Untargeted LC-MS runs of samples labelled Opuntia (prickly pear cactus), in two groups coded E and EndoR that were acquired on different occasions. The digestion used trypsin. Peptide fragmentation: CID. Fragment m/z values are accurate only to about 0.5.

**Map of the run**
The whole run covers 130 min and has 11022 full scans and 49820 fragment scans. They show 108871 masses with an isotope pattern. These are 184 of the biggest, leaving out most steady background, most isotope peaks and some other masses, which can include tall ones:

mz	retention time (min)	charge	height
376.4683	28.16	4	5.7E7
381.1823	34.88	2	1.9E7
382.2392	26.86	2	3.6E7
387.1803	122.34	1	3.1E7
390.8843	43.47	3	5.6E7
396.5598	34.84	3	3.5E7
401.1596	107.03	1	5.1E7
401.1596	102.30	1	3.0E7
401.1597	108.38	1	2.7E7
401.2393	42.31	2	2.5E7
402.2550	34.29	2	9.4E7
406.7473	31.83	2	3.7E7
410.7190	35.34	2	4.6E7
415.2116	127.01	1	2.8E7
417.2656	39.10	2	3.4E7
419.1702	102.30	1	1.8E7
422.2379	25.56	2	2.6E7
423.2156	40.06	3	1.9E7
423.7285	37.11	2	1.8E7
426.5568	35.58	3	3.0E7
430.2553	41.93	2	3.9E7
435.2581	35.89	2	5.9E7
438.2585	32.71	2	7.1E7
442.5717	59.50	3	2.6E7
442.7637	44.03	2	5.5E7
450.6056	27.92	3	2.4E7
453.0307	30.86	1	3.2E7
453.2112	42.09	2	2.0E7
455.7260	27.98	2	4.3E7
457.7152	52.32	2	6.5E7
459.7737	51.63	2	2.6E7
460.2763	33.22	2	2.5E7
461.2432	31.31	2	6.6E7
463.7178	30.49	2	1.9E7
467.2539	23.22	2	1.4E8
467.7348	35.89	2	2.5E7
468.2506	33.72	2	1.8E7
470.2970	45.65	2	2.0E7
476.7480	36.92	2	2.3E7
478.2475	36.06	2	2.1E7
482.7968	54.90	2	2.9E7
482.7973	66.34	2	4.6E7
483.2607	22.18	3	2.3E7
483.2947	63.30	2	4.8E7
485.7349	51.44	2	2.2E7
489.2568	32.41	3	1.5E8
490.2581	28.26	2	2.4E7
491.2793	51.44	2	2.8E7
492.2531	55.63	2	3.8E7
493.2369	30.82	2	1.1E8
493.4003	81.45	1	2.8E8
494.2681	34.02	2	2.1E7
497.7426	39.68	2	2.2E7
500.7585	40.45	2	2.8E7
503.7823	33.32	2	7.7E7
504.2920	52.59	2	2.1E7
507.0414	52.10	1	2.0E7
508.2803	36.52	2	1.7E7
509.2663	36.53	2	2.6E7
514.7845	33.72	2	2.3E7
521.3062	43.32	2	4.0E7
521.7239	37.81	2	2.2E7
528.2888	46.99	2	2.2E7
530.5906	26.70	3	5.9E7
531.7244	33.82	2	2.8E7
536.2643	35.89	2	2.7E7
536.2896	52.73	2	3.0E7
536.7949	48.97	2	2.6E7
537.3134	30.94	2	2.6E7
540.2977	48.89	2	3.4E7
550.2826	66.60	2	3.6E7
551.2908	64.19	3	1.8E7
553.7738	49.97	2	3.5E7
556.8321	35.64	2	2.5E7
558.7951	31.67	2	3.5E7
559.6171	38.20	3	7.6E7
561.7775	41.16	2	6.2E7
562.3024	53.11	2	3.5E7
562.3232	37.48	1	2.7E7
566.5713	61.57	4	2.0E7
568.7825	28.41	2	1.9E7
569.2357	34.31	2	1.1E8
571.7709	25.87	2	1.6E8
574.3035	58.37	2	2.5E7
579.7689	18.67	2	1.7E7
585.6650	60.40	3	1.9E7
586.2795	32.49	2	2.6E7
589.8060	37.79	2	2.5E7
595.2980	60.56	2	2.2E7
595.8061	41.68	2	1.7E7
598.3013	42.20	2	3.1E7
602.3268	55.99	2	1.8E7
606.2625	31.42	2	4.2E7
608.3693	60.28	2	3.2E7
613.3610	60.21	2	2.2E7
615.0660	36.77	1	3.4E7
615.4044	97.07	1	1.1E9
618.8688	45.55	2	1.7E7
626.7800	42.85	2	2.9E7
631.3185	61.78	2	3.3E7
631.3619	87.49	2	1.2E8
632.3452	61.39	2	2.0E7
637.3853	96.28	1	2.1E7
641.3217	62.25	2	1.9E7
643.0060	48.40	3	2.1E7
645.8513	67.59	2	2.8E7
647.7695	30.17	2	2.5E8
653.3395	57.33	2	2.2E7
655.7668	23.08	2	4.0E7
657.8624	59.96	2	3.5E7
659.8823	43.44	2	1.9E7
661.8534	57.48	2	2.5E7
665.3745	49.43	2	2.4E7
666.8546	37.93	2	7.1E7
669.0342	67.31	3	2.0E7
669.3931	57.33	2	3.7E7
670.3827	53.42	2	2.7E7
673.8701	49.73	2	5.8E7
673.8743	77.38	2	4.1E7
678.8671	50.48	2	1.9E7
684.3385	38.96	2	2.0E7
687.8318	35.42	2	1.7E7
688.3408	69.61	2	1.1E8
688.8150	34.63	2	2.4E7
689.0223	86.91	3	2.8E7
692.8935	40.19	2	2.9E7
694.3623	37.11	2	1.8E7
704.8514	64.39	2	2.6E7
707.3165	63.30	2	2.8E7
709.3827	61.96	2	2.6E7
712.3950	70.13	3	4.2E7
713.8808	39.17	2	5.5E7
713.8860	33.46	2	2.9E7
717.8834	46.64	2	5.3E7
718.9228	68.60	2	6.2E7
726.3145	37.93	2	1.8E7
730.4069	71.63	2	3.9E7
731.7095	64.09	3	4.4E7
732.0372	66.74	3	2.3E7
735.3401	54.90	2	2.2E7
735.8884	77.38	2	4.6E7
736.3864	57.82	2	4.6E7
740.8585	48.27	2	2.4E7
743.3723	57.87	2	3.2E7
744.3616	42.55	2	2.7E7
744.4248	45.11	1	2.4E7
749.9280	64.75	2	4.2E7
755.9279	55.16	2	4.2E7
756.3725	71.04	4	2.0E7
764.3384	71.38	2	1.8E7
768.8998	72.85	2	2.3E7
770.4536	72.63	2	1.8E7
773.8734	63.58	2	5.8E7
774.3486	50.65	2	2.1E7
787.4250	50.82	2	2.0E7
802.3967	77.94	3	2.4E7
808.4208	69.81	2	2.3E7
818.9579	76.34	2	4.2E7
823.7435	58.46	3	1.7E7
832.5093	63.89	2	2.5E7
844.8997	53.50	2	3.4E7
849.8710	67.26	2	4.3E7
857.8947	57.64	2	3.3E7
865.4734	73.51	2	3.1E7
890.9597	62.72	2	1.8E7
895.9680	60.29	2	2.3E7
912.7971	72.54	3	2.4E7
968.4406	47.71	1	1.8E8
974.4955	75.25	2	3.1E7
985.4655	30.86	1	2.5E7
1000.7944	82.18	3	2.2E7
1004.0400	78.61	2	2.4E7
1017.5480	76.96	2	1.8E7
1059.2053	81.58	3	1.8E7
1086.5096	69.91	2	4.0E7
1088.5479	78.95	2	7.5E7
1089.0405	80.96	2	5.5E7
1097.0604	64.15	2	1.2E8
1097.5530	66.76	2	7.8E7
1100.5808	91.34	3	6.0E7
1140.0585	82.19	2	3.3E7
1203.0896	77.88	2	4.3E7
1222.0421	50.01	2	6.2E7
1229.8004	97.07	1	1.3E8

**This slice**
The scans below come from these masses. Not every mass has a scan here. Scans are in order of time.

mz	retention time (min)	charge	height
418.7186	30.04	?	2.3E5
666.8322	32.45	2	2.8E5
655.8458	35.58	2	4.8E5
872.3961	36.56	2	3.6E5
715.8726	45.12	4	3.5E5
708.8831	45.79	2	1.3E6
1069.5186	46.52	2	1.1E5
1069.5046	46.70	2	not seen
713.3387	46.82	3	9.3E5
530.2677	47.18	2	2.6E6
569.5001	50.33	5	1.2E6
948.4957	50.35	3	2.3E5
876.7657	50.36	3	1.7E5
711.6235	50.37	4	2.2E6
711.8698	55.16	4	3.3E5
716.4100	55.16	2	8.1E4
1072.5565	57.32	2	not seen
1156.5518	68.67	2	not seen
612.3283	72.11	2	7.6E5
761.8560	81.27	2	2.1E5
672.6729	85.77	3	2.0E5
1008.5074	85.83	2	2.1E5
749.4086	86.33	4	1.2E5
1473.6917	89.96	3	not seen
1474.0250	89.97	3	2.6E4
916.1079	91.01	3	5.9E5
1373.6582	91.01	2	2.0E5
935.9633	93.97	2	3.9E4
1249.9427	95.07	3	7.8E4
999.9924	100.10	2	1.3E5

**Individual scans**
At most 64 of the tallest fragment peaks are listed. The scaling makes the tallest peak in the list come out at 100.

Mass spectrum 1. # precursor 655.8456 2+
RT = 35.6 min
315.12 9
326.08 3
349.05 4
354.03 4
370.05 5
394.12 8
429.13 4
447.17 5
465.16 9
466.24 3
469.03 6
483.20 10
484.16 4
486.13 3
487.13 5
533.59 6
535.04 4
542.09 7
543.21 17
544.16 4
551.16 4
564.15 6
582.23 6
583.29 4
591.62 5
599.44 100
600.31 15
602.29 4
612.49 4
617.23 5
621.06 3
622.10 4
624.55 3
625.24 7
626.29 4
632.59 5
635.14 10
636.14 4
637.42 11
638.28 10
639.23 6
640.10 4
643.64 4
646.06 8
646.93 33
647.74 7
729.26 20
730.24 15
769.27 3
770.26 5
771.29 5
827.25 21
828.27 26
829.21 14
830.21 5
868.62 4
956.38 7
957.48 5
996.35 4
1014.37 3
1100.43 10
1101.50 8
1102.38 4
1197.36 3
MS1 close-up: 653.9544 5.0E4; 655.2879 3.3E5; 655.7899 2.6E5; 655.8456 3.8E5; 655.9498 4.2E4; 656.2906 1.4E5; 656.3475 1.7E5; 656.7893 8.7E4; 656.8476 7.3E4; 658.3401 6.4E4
Best match: IPSGQVWGGNPAK
Probability: 0.99
Annotated peaks: y3 +PAK = 315.12 | y4 +N = 429.13 | y5 +G = 486.13 | y6 +G = 543.21 | y7 +W = 729.26 | y8 +V = 828.27 | y9 +Q = 956.38 | y11 +SG = 1100.43 | y12(2+) +P = 599.44 | b5 = 483.20 | b6 +V = 582.23 | b5-H2O = 465.16 | b6-H2O = 564.15 | prec-H2O(2+) = 646.93 | b5 iso1 = 484.16 | y6 iso1 = 544.16 | y8 iso1 = 829.21 | y9 iso1 = 957.48 | y11 iso1 = 1101.50

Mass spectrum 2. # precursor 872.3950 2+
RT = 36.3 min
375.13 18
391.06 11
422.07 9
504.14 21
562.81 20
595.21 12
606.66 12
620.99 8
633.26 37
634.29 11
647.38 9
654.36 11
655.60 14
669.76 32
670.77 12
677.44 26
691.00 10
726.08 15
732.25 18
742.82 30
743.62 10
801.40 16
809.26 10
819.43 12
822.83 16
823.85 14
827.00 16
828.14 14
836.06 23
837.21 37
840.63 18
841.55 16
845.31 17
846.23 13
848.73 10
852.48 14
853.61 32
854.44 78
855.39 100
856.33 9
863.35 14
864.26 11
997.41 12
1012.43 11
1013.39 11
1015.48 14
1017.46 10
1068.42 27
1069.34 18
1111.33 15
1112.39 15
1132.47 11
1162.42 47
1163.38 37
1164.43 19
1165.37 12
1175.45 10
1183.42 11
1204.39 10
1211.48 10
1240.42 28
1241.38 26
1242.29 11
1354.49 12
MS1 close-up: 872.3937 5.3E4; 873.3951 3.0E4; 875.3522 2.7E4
Best match: VC[+57.0215]MLGDAQHVEEAER
Probability: 0.99
Annotated peaks: y3 +AER = 375.13 | y5 +EE = 633.26 | y6 +V = 732.25 | y8 +QH = 997.41 | y9 +A = 1068.42 | y10 +D = 1183.42 | y12(2+) +LG = 677.44 | y13(2+) +M = 742.82 | y14(2+) +C[+57.0215] = 822.83 | b3 +VC[+57.0215]M = 391.06 | b9 = 1012.43 | b10 +V = 1111.33 | y4 or b4 = 504.14 | b11 or y11 = 1240.42 | prec-H2O(2+) = 863.35 | y5 iso1 = 634.29 | y9 iso1 = 1069.34

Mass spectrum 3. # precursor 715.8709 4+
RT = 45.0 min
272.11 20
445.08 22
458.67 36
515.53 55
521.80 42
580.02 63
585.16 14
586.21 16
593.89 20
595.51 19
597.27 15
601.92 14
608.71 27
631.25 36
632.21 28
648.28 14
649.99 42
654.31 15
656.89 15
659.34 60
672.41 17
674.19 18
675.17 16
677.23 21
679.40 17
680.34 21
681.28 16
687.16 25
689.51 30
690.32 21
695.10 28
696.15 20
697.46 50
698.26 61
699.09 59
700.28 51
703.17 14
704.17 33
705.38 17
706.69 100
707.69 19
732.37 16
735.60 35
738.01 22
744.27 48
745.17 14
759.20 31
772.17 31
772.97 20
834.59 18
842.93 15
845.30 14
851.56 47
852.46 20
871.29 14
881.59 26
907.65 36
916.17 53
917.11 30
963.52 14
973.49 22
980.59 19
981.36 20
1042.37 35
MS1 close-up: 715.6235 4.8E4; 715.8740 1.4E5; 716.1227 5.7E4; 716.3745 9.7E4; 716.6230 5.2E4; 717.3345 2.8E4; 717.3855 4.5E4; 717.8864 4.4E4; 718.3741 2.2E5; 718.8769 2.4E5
Best match: SLNDHHVLLEGTLLKPNM[+15.9949]VTPGSENK isolated at M+1
Probability: 0.60
Competing matches: SLN[+0.9840]DHHVLLEGTLLKPNM[+15.9949]VTPGSENK - 0.10; SLNDHHVLLEGTLLKPN[+0.9840]M[+15.9949]VTPGSENK - 0.10; something unlisted - 0.20
Annotated peaks for the leading candidate: y6 = 631.25 | y7 +T = 732.37 | y16(2+) = 851.56 | b6 = 704.17 | b8(2+) +VL = 458.67 | b10(2+) +LE = 580.02 | b6-NH3 = 687.16 | y14(2+) or b14(2+) = 772.17 | y17(2+) or b8 = 916.17

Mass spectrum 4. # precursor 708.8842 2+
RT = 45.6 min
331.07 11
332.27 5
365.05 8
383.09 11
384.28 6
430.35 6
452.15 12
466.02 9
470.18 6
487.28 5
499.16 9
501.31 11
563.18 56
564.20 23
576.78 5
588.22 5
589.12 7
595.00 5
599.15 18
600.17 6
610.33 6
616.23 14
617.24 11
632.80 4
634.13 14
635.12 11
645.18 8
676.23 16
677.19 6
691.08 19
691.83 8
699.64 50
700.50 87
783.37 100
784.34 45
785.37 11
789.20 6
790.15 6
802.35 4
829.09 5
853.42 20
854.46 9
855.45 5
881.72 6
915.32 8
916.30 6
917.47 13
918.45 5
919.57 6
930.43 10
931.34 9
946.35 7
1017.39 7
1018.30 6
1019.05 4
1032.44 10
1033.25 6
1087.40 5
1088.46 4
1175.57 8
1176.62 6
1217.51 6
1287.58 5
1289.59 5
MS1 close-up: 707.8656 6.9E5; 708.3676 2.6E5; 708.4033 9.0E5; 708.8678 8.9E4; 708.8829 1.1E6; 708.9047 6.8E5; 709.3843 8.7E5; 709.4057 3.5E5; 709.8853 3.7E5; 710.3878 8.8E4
Best match: QLSASFPGQAVGVR
Probability: 0.99
Annotated peaks: y3 +GVR = 331.07 | y4 +V = 430.35 | y5 +A = 501.31 | y8 +PGQ = 783.37 | y9 +F = 930.43 | y9(2+) = 466.02 | y10 +S = 1017.39 | y12 +SA = 1175.57 | y12(2+) = 588.22 | b5 = 487.28 | b6 +F = 634.13 | b4-NH3 = 383.09 | b5-NH3 = 470.18 | b6-H2O = 616.23 | prec-H2O(2+) = 699.64 | y8 iso1 = 784.34 | y10 iso1 = 1018.30 | y12 iso1 = 1176.62

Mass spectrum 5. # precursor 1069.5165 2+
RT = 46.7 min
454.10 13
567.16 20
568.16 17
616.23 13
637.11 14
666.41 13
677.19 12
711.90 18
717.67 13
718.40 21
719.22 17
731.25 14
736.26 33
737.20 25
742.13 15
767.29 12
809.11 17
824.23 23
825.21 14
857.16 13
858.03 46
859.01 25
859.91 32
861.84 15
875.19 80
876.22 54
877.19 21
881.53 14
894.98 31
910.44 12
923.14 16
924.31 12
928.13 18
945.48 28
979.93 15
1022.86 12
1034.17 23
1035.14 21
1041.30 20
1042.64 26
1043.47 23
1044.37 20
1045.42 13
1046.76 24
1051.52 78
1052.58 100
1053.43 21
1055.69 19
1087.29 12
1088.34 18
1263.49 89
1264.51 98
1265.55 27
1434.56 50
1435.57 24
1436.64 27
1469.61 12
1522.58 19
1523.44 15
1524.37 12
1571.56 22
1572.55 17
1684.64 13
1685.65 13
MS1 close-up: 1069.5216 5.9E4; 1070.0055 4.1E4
Best match: TFTHEGSDPDGSVAAVIYSGK
Probability: 0.90
Annotated peaks: y4 = 454.10 | y5 +I = 567.16 | y11 = 1051.52 | y13 +PD = 1263.49 | y16 +GSD = 1522.58 | y18(2+) +HE = 894.98 | y19(2+) +T = 945.48 | b5 = 616.23 | b8 +GSD = 875.19 | b10 +PD = 1087.29 | b16 = 1571.56 | b17 +I = 1684.64 | b7-H2O = 742.13 | b8-H2O = 857.16 | b8 iso1 = 876.22 | y16 iso1 = 1523.44 | b16 iso1 = 1572.55 | b17 iso1 = 1685.65

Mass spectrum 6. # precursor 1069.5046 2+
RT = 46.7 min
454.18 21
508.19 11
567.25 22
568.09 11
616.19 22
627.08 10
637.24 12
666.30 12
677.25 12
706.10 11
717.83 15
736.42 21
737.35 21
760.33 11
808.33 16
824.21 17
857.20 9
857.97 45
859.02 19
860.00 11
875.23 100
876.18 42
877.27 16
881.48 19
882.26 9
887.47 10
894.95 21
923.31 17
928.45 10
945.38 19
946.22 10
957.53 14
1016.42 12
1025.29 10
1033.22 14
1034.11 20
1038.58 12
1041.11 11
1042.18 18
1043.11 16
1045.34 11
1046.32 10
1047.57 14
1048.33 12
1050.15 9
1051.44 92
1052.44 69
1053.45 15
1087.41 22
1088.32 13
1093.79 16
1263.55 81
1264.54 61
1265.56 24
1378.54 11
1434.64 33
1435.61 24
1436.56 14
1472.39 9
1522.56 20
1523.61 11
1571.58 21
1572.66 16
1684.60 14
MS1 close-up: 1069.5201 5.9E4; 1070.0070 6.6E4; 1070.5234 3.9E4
Same precursor as scan 5 and at about the same time. Shared peaks include scan 5's b17, y4, y5, y11, y13, y16, y18(2+) and y19(2+).
Best match: TFTHEGSDPDGSVAAVIYSGK
Probability: 0.99
Annotated peaks: y4 = 454.18 | y5 +I = 567.25 | y6 +V = 666.30 | y7 +A = 737.35 | y8 +A = 808.33 | y11 +GSV = 1051.44 | y13 +PD = 1263.55 | y14 +D = 1378.54 | y16 +GS = 1522.56 | y18(2+) +HE = 894.95 | y19(2+) +T = 945.38 | b5 = 616.19 | b7 +GS = 760.33 | b8 +D = 875.23 | b10 +PD = 1087.41 | b16 = 1571.58 | b17 +I = 1684.60 | b8-H2O = 857.20 | y5 iso1 = 568.09 | b8 iso1 = 876.18 | y11 iso1 = 1052.44 | b10 iso1 = 1088.32 | y13 iso1 = 1264.54 | y16 iso1 = 1523.61 | b16 iso1 = 1572.66

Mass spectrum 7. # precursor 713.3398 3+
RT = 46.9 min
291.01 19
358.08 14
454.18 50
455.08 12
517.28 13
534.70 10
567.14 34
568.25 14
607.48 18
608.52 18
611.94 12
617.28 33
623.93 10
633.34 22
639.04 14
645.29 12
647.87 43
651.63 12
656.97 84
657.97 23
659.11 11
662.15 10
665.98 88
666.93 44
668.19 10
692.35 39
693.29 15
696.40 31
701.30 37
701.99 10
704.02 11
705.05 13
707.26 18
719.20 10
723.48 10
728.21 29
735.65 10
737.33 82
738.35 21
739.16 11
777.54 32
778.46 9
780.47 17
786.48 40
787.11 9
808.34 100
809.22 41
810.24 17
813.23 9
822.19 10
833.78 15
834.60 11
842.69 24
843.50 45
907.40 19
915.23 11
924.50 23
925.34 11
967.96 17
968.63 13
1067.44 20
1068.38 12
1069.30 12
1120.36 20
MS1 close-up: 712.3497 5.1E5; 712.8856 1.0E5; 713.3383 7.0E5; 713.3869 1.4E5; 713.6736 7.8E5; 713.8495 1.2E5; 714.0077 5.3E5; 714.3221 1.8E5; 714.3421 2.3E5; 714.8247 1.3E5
The same neutral mass as scan 6, at another charge and at about the same time. The peaks in common include that scan's y4, y5, y7 and y8.
Best match: TFTHEGSDPDGSVAAVIYSGK
Probability: 0.90
Annotated peaks: y3 +SGK = 291.01 | y4 +Y = 454.18 | y5 +I = 567.14 | y7 +AV = 737.33 | y8 +A = 808.34 | y9 +V = 907.40 | b13(2+) = 665.98 | b14(2+) +A = 701.30 | b16(2+) +AV = 786.48 | b18(2+) +IY = 924.50 | b19(2+) +S = 967.96 | b14-H2O(2+) = 692.35 | b17-H2O(2+) = 833.78 | prec-H2O(3+) = 707.26 | y4 iso1 = 455.08 | y5 iso1 = 568.25 | y7 iso1 = 738.35 | y8 iso1 = 809.22

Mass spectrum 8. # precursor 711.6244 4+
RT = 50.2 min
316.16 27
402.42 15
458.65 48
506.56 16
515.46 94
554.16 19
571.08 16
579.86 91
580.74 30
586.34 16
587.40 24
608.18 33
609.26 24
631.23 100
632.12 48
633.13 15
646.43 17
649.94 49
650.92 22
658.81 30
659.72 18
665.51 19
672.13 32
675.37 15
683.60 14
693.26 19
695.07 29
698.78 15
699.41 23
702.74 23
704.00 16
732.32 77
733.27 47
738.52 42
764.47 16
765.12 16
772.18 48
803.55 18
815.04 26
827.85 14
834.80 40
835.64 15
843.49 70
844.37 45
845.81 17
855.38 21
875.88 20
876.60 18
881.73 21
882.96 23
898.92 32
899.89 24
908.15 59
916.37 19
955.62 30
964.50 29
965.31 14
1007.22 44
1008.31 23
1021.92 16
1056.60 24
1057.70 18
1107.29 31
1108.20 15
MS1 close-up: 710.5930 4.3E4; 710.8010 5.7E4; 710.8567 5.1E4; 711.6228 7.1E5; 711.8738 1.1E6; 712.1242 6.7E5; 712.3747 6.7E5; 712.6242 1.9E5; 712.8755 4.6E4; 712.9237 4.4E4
Best match: SLNDHHVLLEGTLLKPNMVTPGSENK
Probability: 0.99
Annotated peaks: y6 = 631.23 | y7 +T = 732.32 | y11(2+) = 587.40 | y14(2+) +LLK = 764.47 | y15(2+) +T = 815.04 | y16(2+) +G = 843.49 | y17(2+) +E = 908.15 | y18(2+) +L = 964.50 | b7 = 803.55 | b7(2+) = 402.42 | b8 +L = 916.37 | b8(2+) = 458.65 | b9(2+) +L = 515.46 | b10(2+) +E = 579.86 | b12(2+) +GT = 658.81 | b14(2+) +LL = 772.18 | b18(2+) = 1007.22 | b19(2+) +V = 1056.60 | b20(2+) +T = 1107.29 | b20(3+) = 738.52 | y6 iso1 = 632.12 | y7 iso1 = 733.27

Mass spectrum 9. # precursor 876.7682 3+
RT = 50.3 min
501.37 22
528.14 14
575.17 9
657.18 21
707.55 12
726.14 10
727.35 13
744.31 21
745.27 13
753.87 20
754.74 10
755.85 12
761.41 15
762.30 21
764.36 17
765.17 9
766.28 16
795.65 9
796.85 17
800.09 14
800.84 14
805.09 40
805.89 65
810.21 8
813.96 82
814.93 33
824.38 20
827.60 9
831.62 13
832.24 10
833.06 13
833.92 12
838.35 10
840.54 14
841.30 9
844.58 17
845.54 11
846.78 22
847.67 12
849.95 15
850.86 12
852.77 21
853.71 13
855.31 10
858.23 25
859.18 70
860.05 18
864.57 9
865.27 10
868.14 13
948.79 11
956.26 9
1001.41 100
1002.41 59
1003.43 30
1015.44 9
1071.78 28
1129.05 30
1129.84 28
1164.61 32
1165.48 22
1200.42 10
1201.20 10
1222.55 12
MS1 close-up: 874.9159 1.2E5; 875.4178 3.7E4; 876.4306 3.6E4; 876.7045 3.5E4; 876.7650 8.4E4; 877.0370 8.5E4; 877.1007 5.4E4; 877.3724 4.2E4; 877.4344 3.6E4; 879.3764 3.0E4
Best match: QKENANEAAQVTENVPESIVEEAK isolated at M+1
Probability: 0.30
Competing matches: something unlisted - 0.70
Annotated peaks: y5 = 575.17 | y9 = 1001.41 | b13(2+) = 707.55 | b14(2+) +N = 764.36 | b15(2+) +V = 813.96 | b15-H2O(2+) = 805.09 | y9 iso1 = 1002.41

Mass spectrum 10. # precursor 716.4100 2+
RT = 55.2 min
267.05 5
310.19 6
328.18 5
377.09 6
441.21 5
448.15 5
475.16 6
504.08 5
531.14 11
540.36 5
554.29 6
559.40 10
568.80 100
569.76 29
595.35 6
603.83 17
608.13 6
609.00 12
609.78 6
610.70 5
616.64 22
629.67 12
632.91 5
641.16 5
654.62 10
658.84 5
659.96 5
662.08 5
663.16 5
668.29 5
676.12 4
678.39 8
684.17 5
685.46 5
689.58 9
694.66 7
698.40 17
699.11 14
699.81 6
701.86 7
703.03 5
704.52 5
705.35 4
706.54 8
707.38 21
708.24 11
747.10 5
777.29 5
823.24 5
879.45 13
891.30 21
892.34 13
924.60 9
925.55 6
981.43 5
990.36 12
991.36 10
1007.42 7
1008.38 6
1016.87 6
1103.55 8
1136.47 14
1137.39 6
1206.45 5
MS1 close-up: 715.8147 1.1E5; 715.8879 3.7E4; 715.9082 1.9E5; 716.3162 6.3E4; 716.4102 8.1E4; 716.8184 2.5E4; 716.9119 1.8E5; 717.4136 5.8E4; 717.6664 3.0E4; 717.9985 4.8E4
Best match: ITLLVNDTLATEK isolated at M+1
Probability: 0.99
Annotated peaks: y3 +TEK = 377.09 | y4 +A = 448.15 | y7 +DTL = 777.29 | y8 +N = 891.30 | y9 +V = 990.36 | y10 +L = 1103.55 | y11(2+) +L = 609.00 | b3 +ITL = 328.18 | b4 +L = 441.21 | b5 +V = 540.36 | b3-H2O = 310.19 | y8 iso1 = 892.34

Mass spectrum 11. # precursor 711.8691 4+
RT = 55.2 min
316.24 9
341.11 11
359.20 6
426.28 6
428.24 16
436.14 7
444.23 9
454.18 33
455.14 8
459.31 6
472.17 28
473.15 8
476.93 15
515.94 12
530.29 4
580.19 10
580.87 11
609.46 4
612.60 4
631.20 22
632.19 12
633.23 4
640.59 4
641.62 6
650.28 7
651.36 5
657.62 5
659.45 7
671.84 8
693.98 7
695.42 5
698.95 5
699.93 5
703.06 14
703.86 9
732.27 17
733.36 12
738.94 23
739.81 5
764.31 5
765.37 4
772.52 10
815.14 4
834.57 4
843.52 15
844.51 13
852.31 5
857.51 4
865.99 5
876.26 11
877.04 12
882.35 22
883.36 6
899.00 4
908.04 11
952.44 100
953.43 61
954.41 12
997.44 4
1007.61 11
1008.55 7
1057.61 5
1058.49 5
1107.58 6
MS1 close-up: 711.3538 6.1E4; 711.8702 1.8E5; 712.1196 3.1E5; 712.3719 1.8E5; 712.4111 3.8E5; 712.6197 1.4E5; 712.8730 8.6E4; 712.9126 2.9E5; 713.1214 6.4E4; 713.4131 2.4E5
Relative to scan 8, this peptide measures about 0.98 Da heavier. Shared peaks include that scan's b20(2+), b20(3+), y6, y7, y14(2+), y15(2+), y16(2+) and y17(2+).
Best match: SLN[+0.9840]DHHVLLEGTLLKPNMVTPGSENK
Probability: 0.75
Competing matches: something unlisted - 0.25
Annotated peaks: y4 = 476.93 | y6 +PG = 631.20 | y7 +T = 732.27 | y14(2+) = 764.31 | y15(2+) +T = 815.14 | y16(2+) +G = 843.52 | y17(2+) +E = 908.04 | y24(3+) = 882.35 | b9(2+) = 515.94 | b10(2+) +E = 580.19 | b14(2+) = 772.52 | b18(2+) = 1007.61 | b20(2+) +VT = 1107.58 | b20(3+) = 738.94 | y6(2+) or b3 = 316.24 | y6 iso1 = 632.19

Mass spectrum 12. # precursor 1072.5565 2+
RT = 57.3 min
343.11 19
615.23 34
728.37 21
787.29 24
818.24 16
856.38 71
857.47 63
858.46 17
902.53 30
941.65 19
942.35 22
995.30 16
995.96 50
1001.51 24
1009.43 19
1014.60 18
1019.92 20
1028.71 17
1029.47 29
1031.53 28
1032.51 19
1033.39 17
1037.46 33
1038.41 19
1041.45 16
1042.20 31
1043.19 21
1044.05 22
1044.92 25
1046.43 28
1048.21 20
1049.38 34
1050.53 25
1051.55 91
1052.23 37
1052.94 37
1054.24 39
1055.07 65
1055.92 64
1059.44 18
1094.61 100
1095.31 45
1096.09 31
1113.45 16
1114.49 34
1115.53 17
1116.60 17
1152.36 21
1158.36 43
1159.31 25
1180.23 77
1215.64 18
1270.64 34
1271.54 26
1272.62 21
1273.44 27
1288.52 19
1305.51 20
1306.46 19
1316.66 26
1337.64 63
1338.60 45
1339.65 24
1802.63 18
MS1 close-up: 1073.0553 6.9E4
Best match: AILVSDAMETGTVQINSAPAR
Probability: 0.90
Annotated peaks: y3 +PAR = 343.11 | y6 +NSA = 615.23 | y7 +I = 728.37 | y8 +Q = 856.38 | y11 +GTV = 1113.45 | y20(2+) = 1037.46 | b10 = 1031.53 | b13 +GTV = 1288.52 | b13-H2O = 1270.64 | b10 iso1 = 1032.51 | b13-H2O iso1 = 1271.54

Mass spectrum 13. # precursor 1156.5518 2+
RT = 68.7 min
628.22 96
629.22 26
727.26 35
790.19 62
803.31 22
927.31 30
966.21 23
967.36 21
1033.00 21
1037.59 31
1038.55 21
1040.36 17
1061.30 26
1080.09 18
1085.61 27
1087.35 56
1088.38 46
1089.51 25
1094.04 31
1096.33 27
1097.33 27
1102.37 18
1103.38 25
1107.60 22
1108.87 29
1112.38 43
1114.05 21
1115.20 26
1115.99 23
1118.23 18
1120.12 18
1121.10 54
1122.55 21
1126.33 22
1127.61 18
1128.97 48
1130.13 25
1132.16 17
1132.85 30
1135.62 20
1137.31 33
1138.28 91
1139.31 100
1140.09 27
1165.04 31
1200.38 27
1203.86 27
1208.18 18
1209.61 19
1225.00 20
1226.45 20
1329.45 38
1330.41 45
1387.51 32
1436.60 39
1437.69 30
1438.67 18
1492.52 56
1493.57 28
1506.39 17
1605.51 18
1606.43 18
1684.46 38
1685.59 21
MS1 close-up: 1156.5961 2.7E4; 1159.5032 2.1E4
Best match: YMVANQLYELC[+57.0215]EAVGPEPTK
Probability: 0.90
Annotated peaks: y6 = 628.22 | y7 +V = 727.26 | y9 +EA = 927.31 | y10 +C[+57.0215] = 1087.35 | y11 +L = 1200.38 | y12 +E = 1329.45 | y13 +Y = 1492.52 | y14 +L = 1605.51 | b9 = 1112.38 | b8-NH3 = 966.21 | b7-NH3 or y14(2+) = 803.31 | y6 iso1 = 629.22 | y10 iso1 = 1088.38 | y13 iso1 = 1493.57 | y14 iso1 = 1606.43

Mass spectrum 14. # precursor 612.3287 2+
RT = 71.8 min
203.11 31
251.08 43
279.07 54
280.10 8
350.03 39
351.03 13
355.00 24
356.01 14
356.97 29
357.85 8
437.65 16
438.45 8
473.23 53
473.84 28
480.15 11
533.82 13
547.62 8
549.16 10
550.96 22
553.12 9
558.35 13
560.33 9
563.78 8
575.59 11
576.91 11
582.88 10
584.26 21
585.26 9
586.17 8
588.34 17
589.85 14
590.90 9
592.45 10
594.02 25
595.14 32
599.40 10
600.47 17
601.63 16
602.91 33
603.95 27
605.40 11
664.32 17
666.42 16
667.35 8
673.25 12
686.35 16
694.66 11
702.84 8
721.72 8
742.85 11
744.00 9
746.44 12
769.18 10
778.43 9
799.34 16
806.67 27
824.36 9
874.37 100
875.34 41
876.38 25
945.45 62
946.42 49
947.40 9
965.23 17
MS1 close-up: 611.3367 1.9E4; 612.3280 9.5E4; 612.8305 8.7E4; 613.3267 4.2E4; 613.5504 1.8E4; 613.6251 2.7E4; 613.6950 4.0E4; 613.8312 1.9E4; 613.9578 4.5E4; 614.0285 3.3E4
Best match: FMAPILADFAK
Probability: 0.98
Annotated peaks: y4 = 480.15 | y6 +LA = 664.32 | y8 +PI = 874.37 | y8(2+) = 437.65 | y9 +A = 945.45 | y9(2+) = 473.23 | b2 +FM = 279.07 | b3 +A = 350.03 | b5 +PI = 560.33 | b6 +L = 673.25 | a2 = 251.08 | prec-H2O(2+) = 602.91 | b3 iso1 = 351.03 | y8 iso1 = 875.34

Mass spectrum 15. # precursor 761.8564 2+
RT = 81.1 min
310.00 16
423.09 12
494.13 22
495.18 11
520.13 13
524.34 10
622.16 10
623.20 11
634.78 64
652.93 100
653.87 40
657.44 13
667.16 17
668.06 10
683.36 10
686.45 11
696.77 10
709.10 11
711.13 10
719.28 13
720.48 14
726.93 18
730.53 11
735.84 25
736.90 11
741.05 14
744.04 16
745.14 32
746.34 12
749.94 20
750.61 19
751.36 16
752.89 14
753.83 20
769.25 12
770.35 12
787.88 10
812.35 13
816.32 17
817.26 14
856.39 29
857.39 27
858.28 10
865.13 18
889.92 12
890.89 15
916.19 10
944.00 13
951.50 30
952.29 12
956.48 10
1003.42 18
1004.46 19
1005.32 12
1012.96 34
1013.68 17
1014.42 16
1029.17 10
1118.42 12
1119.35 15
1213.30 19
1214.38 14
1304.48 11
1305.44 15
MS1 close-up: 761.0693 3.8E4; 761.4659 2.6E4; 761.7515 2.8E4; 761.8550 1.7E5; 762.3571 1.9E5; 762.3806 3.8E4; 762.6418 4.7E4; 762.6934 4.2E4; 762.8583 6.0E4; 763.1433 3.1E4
Best match: SMWDFSFQALYK
Probability: 0.99
Annotated peaks: y2 +YK = 310.00 | y3 +L = 423.09 | y4 +A = 494.13 | y5 +Q = 622.16 | y6 +F = 769.25 | y7 +S = 856.39 | y8 +F = 1003.42 | y9 +D = 1118.42 | y10 +W = 1304.48 | y10(2+) = 652.93 | b4 = 520.13 | b5 +F = 667.16 | b8 +SFQ = 1029.17 | b10 +AL = 1213.30 | prec-H2O(2+) = 752.89 | b5 iso1 = 668.06 | b10 iso1 = 1214.38

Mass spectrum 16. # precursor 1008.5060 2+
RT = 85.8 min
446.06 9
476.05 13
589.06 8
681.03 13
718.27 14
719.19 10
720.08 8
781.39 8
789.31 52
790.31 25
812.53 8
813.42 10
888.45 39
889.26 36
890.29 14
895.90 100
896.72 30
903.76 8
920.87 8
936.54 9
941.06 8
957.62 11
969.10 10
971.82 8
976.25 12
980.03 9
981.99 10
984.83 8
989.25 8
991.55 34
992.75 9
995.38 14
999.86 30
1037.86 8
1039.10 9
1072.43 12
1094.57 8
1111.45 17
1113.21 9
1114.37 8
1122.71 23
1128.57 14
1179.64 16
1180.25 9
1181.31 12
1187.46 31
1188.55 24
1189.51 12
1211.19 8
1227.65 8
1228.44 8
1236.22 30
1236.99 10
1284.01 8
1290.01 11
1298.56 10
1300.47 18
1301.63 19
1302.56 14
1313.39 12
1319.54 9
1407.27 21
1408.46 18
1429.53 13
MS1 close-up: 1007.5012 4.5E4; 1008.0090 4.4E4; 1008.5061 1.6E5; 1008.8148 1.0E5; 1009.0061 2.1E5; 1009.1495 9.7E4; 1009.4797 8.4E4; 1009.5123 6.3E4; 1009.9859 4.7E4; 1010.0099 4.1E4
Best match: QLEESEIDAIVAEIEAEK
Probability: 0.99
Annotated peaks: y4 = 476.05 | y5 +I = 589.06 | y6 +E = 718.27 | y7 +A = 789.31 | y8 +V = 888.45 | y10 +AI = 1072.43 | y11 +D = 1187.46 | y12 +I = 1300.47 | y13 +E = 1429.53 | b10 = 1128.57 | b11 +V = 1227.65 | b12 +A = 1298.56 | b7-NH3 = 812.53 | b10-NH3 = 1111.45 | y7 iso1 = 790.31 | y11 iso1 = 1188.55

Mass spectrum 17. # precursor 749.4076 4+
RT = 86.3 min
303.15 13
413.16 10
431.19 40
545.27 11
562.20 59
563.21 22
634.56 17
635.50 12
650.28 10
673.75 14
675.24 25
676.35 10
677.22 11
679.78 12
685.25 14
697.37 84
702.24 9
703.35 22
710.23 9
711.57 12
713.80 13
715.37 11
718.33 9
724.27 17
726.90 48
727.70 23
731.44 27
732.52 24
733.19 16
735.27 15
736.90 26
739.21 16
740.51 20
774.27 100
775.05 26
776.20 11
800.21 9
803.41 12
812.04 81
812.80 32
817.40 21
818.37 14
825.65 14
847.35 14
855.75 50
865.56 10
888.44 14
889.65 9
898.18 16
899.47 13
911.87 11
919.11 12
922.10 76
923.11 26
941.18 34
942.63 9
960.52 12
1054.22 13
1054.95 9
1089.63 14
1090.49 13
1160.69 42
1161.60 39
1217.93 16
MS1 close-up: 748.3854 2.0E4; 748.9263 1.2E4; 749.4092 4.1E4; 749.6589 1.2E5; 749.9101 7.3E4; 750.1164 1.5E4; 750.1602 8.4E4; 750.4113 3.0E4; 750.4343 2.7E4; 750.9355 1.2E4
Best match: LTAFELVHDKIPATLIADSAAAALMQAGR
Probability: 0.99
Annotated peaks: y3 +AGR = 303.15 | y4 +Q = 431.19 | y8 = 817.40 | y9 +A = 888.44 | b11(2+) = 634.56 | b13(2+) +PA = 718.33 | b15(2+) +TL = 825.65 | b20(2+) = 1054.22 | b21(2+) +A = 1089.63 | b21(3+) = 726.90 | b27(3+) = 922.10 | b28(3+) +G = 941.18 | y4-H2O = 413.16 | y5 or b5 = 562.20 | y6 or b6 = 675.24 | y24(3+) or b24(3+) = 812.04 | y23(2+) or b23(2+) = 1160.69 | y8 iso1 = 818.37

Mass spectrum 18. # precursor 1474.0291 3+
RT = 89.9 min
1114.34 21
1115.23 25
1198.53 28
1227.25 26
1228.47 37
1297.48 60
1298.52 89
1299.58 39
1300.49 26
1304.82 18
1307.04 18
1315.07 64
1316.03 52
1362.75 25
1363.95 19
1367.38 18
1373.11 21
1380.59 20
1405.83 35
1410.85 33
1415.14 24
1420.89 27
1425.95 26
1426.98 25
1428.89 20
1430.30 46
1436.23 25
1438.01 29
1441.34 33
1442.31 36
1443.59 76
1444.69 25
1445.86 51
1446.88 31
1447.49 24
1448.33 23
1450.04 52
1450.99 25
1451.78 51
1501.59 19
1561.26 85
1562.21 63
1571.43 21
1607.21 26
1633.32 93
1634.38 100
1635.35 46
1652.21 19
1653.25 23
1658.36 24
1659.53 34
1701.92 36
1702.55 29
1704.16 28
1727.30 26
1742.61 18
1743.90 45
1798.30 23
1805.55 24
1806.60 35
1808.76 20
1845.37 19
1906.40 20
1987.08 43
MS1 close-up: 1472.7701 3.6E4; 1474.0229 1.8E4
Best match: SEGSTLRPLQEVPTETGEENEETVFSADSALFEYLDGGWK isolated at M+2
Probability: 0.60
Competing matches: something unlisted - 0.40
Annotated peaks: y9 = 1114.34 | y11 +AL = 1298.52 | b11 = 1198.53 | b12 +V = 1297.48 | b24(2+) = 1307.04 | b25(2+) +F = 1380.59 | b31(2+) = 1653.25 | b26-H2O(2+) = 1415.14 | y11 iso1 = 1299.58

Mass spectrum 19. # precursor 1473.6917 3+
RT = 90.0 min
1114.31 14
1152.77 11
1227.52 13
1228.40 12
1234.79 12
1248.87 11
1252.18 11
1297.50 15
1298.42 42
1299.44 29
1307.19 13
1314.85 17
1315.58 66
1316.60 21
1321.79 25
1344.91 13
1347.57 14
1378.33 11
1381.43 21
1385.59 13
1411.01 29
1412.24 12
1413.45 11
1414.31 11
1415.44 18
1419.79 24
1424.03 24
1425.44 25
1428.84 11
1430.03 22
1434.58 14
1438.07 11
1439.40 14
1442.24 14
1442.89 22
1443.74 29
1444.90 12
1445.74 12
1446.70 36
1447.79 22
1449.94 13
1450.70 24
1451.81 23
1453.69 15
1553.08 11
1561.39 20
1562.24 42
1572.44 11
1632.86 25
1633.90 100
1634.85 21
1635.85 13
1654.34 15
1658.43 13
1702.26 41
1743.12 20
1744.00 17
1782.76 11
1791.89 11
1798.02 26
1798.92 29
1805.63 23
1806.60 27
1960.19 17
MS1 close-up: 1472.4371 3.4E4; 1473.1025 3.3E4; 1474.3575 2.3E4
Best match: SEGSTLRPLQEVPTETGEENEETVFSADSALFEYLDGGWK isolated at M+1
Probability: 0.85
Competing matches: something unlisted - 0.15
Annotated peaks: y10 = 1227.52 | y12 +SA = 1385.59 | y28(2+) = 1561.39 | b17 = 1782.76 | b24(2+) = 1307.19 | y11 or b24-H2O(2+) = 1298.42 | y10 iso1 = 1228.40

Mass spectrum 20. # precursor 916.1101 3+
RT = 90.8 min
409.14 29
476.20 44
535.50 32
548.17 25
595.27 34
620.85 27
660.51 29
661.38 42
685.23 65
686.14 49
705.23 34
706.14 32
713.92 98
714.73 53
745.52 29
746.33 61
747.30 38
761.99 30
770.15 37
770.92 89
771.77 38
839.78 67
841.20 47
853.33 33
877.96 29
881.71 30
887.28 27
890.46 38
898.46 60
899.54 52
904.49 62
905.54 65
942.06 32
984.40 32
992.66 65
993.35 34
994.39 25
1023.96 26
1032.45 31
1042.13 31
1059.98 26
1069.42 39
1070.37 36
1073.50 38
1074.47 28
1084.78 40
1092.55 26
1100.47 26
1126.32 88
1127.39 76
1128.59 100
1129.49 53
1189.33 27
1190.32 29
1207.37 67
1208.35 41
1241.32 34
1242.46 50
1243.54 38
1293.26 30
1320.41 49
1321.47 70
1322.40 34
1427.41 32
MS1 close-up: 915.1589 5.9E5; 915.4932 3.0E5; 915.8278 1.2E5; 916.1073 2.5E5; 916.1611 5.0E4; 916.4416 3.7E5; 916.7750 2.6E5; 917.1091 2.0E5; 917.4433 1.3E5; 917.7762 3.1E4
Best match: FSEALDTTKTIIWNGPMGVFEFDK
Probability: 0.90
Annotated peaks: y3 +FDK = 409.14 | y5 +FE = 685.23 | y7 +GV = 841.20 | y9 +PM = 1069.42 | y10 +G = 1126.32 | y11(2+) +N = 620.85 | y12(2+) +W = 713.92 | y13(2+) +I = 770.15 | y19(2+) = 1100.47 | b5 = 548.17 | b9 = 993.35 | b11 +TI = 1207.37 | b12 +I = 1320.41 | b12(2+) = 660.51 | b15(2+) +WNG = 839.78 | b11-H2O = 1189.33 | b11-NH3 = 1190.32 | b13-NH3(2+) = 745.52 | b9 iso1 = 994.39 | y10 iso1 = 1127.39 | b11 iso1 = 1208.35

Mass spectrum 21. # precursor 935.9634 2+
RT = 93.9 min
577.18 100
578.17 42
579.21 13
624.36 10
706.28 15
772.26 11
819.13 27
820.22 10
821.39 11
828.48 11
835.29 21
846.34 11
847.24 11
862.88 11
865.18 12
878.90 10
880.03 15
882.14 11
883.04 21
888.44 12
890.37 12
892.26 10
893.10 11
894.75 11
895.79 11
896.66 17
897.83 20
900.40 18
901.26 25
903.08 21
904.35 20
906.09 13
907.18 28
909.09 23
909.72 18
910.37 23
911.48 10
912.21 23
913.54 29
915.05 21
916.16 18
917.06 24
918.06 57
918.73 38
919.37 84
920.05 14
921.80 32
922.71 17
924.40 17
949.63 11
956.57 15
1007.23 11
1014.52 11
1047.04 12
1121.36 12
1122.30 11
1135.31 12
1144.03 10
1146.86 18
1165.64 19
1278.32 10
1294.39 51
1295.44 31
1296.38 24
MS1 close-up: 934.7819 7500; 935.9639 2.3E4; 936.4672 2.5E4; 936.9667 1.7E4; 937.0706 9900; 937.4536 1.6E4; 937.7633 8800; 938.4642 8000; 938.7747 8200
Best match: DLVFFQNGMLEPWFK
Probability: 0.99
Annotated peaks: y4 = 577.18 | y5 +E = 706.28 | y6 +L = 819.13 | y8 +GM = 1007.23 | y9 +N = 1121.36 | b10 = 1165.64 | b11 +E = 1294.39 | b7-H2O = 846.34 | b7-NH3 = 847.24 | b8-NH3 = 904.35 | y4 iso1 = 578.17 | y6 iso1 = 820.22 | b11 iso1 = 1295.44

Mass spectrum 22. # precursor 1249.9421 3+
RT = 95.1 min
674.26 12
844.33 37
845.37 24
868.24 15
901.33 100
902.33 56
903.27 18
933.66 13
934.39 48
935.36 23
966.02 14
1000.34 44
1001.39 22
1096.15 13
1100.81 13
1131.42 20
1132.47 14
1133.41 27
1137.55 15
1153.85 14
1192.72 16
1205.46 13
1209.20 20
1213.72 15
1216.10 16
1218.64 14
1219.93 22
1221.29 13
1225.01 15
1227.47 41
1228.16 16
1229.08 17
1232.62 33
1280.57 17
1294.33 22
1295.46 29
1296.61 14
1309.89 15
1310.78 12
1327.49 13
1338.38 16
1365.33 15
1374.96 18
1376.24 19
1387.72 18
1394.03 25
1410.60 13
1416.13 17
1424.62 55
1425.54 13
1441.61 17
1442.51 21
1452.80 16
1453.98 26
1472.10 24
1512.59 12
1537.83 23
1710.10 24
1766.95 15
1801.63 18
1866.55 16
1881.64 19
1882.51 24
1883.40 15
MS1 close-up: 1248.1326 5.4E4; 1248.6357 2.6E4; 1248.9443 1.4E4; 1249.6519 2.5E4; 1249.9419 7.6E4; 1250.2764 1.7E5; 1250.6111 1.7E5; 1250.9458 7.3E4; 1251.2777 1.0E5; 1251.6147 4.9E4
Best match: ESINSFQGVLDGKYDDLPEQAFYMVGGIDEVIAK
Probability: 0.90
Annotated peaks: y6 = 674.26 | y8 +GI = 844.33 | y9 +G = 901.33 | y10 +V = 1000.34 | y11 +M = 1131.42 | y13 +FY = 1441.61 | y14 +A = 1512.59 | y17(2+) +PEQ = 934.39 | y25(2+) = 1394.03 | y31(2+) = 1710.10 | b17 = 1881.64 | b21(2+) = 1153.85 | b22(2+) +F = 1227.47 | b24(2+) +YM = 1374.96 | b25(2+) +V = 1424.62 | b26(2+) +G = 1452.80 | b28(2+) +GI = 1537.83 | b33(2+) = 1801.63 | b22-H2O(2+) = 1218.64 | b27-H2O(2+) or y27(2+) = 1472.10 | y8 iso1 = 845.37 | y9 iso1 = 902.33 | y10 iso1 = 1001.39 | y11 iso1 = 1132.47 | b17 iso1 = 1882.51

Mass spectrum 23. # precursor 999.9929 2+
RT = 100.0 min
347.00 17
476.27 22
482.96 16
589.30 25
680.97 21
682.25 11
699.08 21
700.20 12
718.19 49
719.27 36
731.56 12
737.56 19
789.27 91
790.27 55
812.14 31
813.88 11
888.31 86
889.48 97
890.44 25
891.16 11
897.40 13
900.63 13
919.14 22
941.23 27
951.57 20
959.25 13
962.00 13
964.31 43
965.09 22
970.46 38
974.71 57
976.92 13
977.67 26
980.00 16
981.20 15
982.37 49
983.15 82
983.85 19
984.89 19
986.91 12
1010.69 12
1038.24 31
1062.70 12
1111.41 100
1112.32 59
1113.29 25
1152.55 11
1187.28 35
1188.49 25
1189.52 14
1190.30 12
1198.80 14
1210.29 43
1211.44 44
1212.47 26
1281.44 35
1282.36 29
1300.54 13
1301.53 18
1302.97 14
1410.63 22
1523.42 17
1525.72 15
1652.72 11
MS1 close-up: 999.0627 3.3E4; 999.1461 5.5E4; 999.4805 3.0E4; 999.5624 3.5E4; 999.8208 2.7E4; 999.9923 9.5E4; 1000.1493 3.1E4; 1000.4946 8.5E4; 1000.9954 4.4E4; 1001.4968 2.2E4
Against scan 16, this peptide measures about 17.03 Da lighter. Shared peaks include that scan's y5, y6, y7, y8, y11 and y12. Shifted by that mass: that scan's b10 to 1111.41, b11 to 1210.29, b12 to 1281.44.
Best match: [-17.0265]-QLEESEIDAIVAEIEAEK
Probability: 0.99
Annotated peaks: y3 +AEK = 347.00 | y5 +IE = 589.30 | y6 +E = 718.19 | y7 +A = 789.27 | y8 +V = 888.31 | y11 +DAI = 1187.28 | y12 +I = 1300.54 | b4 = 482.96 | b6 +SE = 699.08 | b7 +I = 812.14 | b10 +DAI = 1111.41 | b11 +V = 1210.29 | b12 +A = 1281.44 | b13 +E = 1410.63 | b15 +IE = 1652.72 | y7 iso1 = 790.27 | b10 iso1 = 1112.32 | b12 iso1 = 1282.36

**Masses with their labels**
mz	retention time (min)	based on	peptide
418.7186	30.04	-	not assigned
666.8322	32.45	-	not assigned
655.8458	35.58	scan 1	IPSGQVWGGNPAK
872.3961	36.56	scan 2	VC[+57.0215]MLGDAQHVEEAER
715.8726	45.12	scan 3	SLNDHHVLLEGTLLKPNM[+15.9949]VTPGSENK isolated at M+1 (uncertain)
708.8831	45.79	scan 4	QLSASFPGQAVGVR
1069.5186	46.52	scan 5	TFTHEGSDPDGSVAAVIYSGK
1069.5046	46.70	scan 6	TFTHEGSDPDGSVAAVIYSGK
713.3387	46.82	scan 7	TFTHEGSDPDGSVAAVIYSGK
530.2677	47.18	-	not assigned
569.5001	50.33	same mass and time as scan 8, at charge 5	SLNDHHVLLEGTLLKPNMVTPGSENK
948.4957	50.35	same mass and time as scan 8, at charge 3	SLNDHHVLLEGTLLKPNMVTPGSENK
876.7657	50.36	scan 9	QKENANEAAQVTENVPESIVEEAK isolated at M+1 (only a guess)
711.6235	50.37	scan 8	SLNDHHVLLEGTLLKPNMVTPGSENK
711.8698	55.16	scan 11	SLN[+0.9840]DHHVLLEGTLLKPNMVTPGSENK (uncertain)
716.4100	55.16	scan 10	ITLLVNDTLATEK isolated at M+1
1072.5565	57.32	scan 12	AILVSDAMETGTVQINSAPAR
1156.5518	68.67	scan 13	YMVANQLYELC[+57.0215]EAVGPEPTK
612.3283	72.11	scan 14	FMAPILADFAK
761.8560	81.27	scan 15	SMWDFSFQALYK
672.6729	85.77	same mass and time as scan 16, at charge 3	QLEESEIDAIVAEIEAEK
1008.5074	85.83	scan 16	QLEESEIDAIVAEIEAEK
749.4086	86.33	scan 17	LTAFELVHDKIPATLIADSAAAALMQAGR
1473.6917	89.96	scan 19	SEGSTLRPLQEVPTETGEENEETVFSADSALFEYLDGGWK isolated at M+1
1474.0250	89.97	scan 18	SEGSTLRPLQEVPTETGEENEETVFSADSALFEYLDGGWK isolated at M+2 (uncertain)
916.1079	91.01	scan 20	FSEALDTTKTIIWNGPMGVFEFDK
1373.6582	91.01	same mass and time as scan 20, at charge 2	FSEALDTTKTIIWNGPMGVFEFDK
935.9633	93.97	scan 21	DLVFFQNGMLEPWFK
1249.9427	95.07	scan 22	ESINSFQGVLDGKYDDLPEQAFYMVGGIDEVIAK
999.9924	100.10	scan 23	[-17.0265]-QLEESEIDAIVAEIEAEK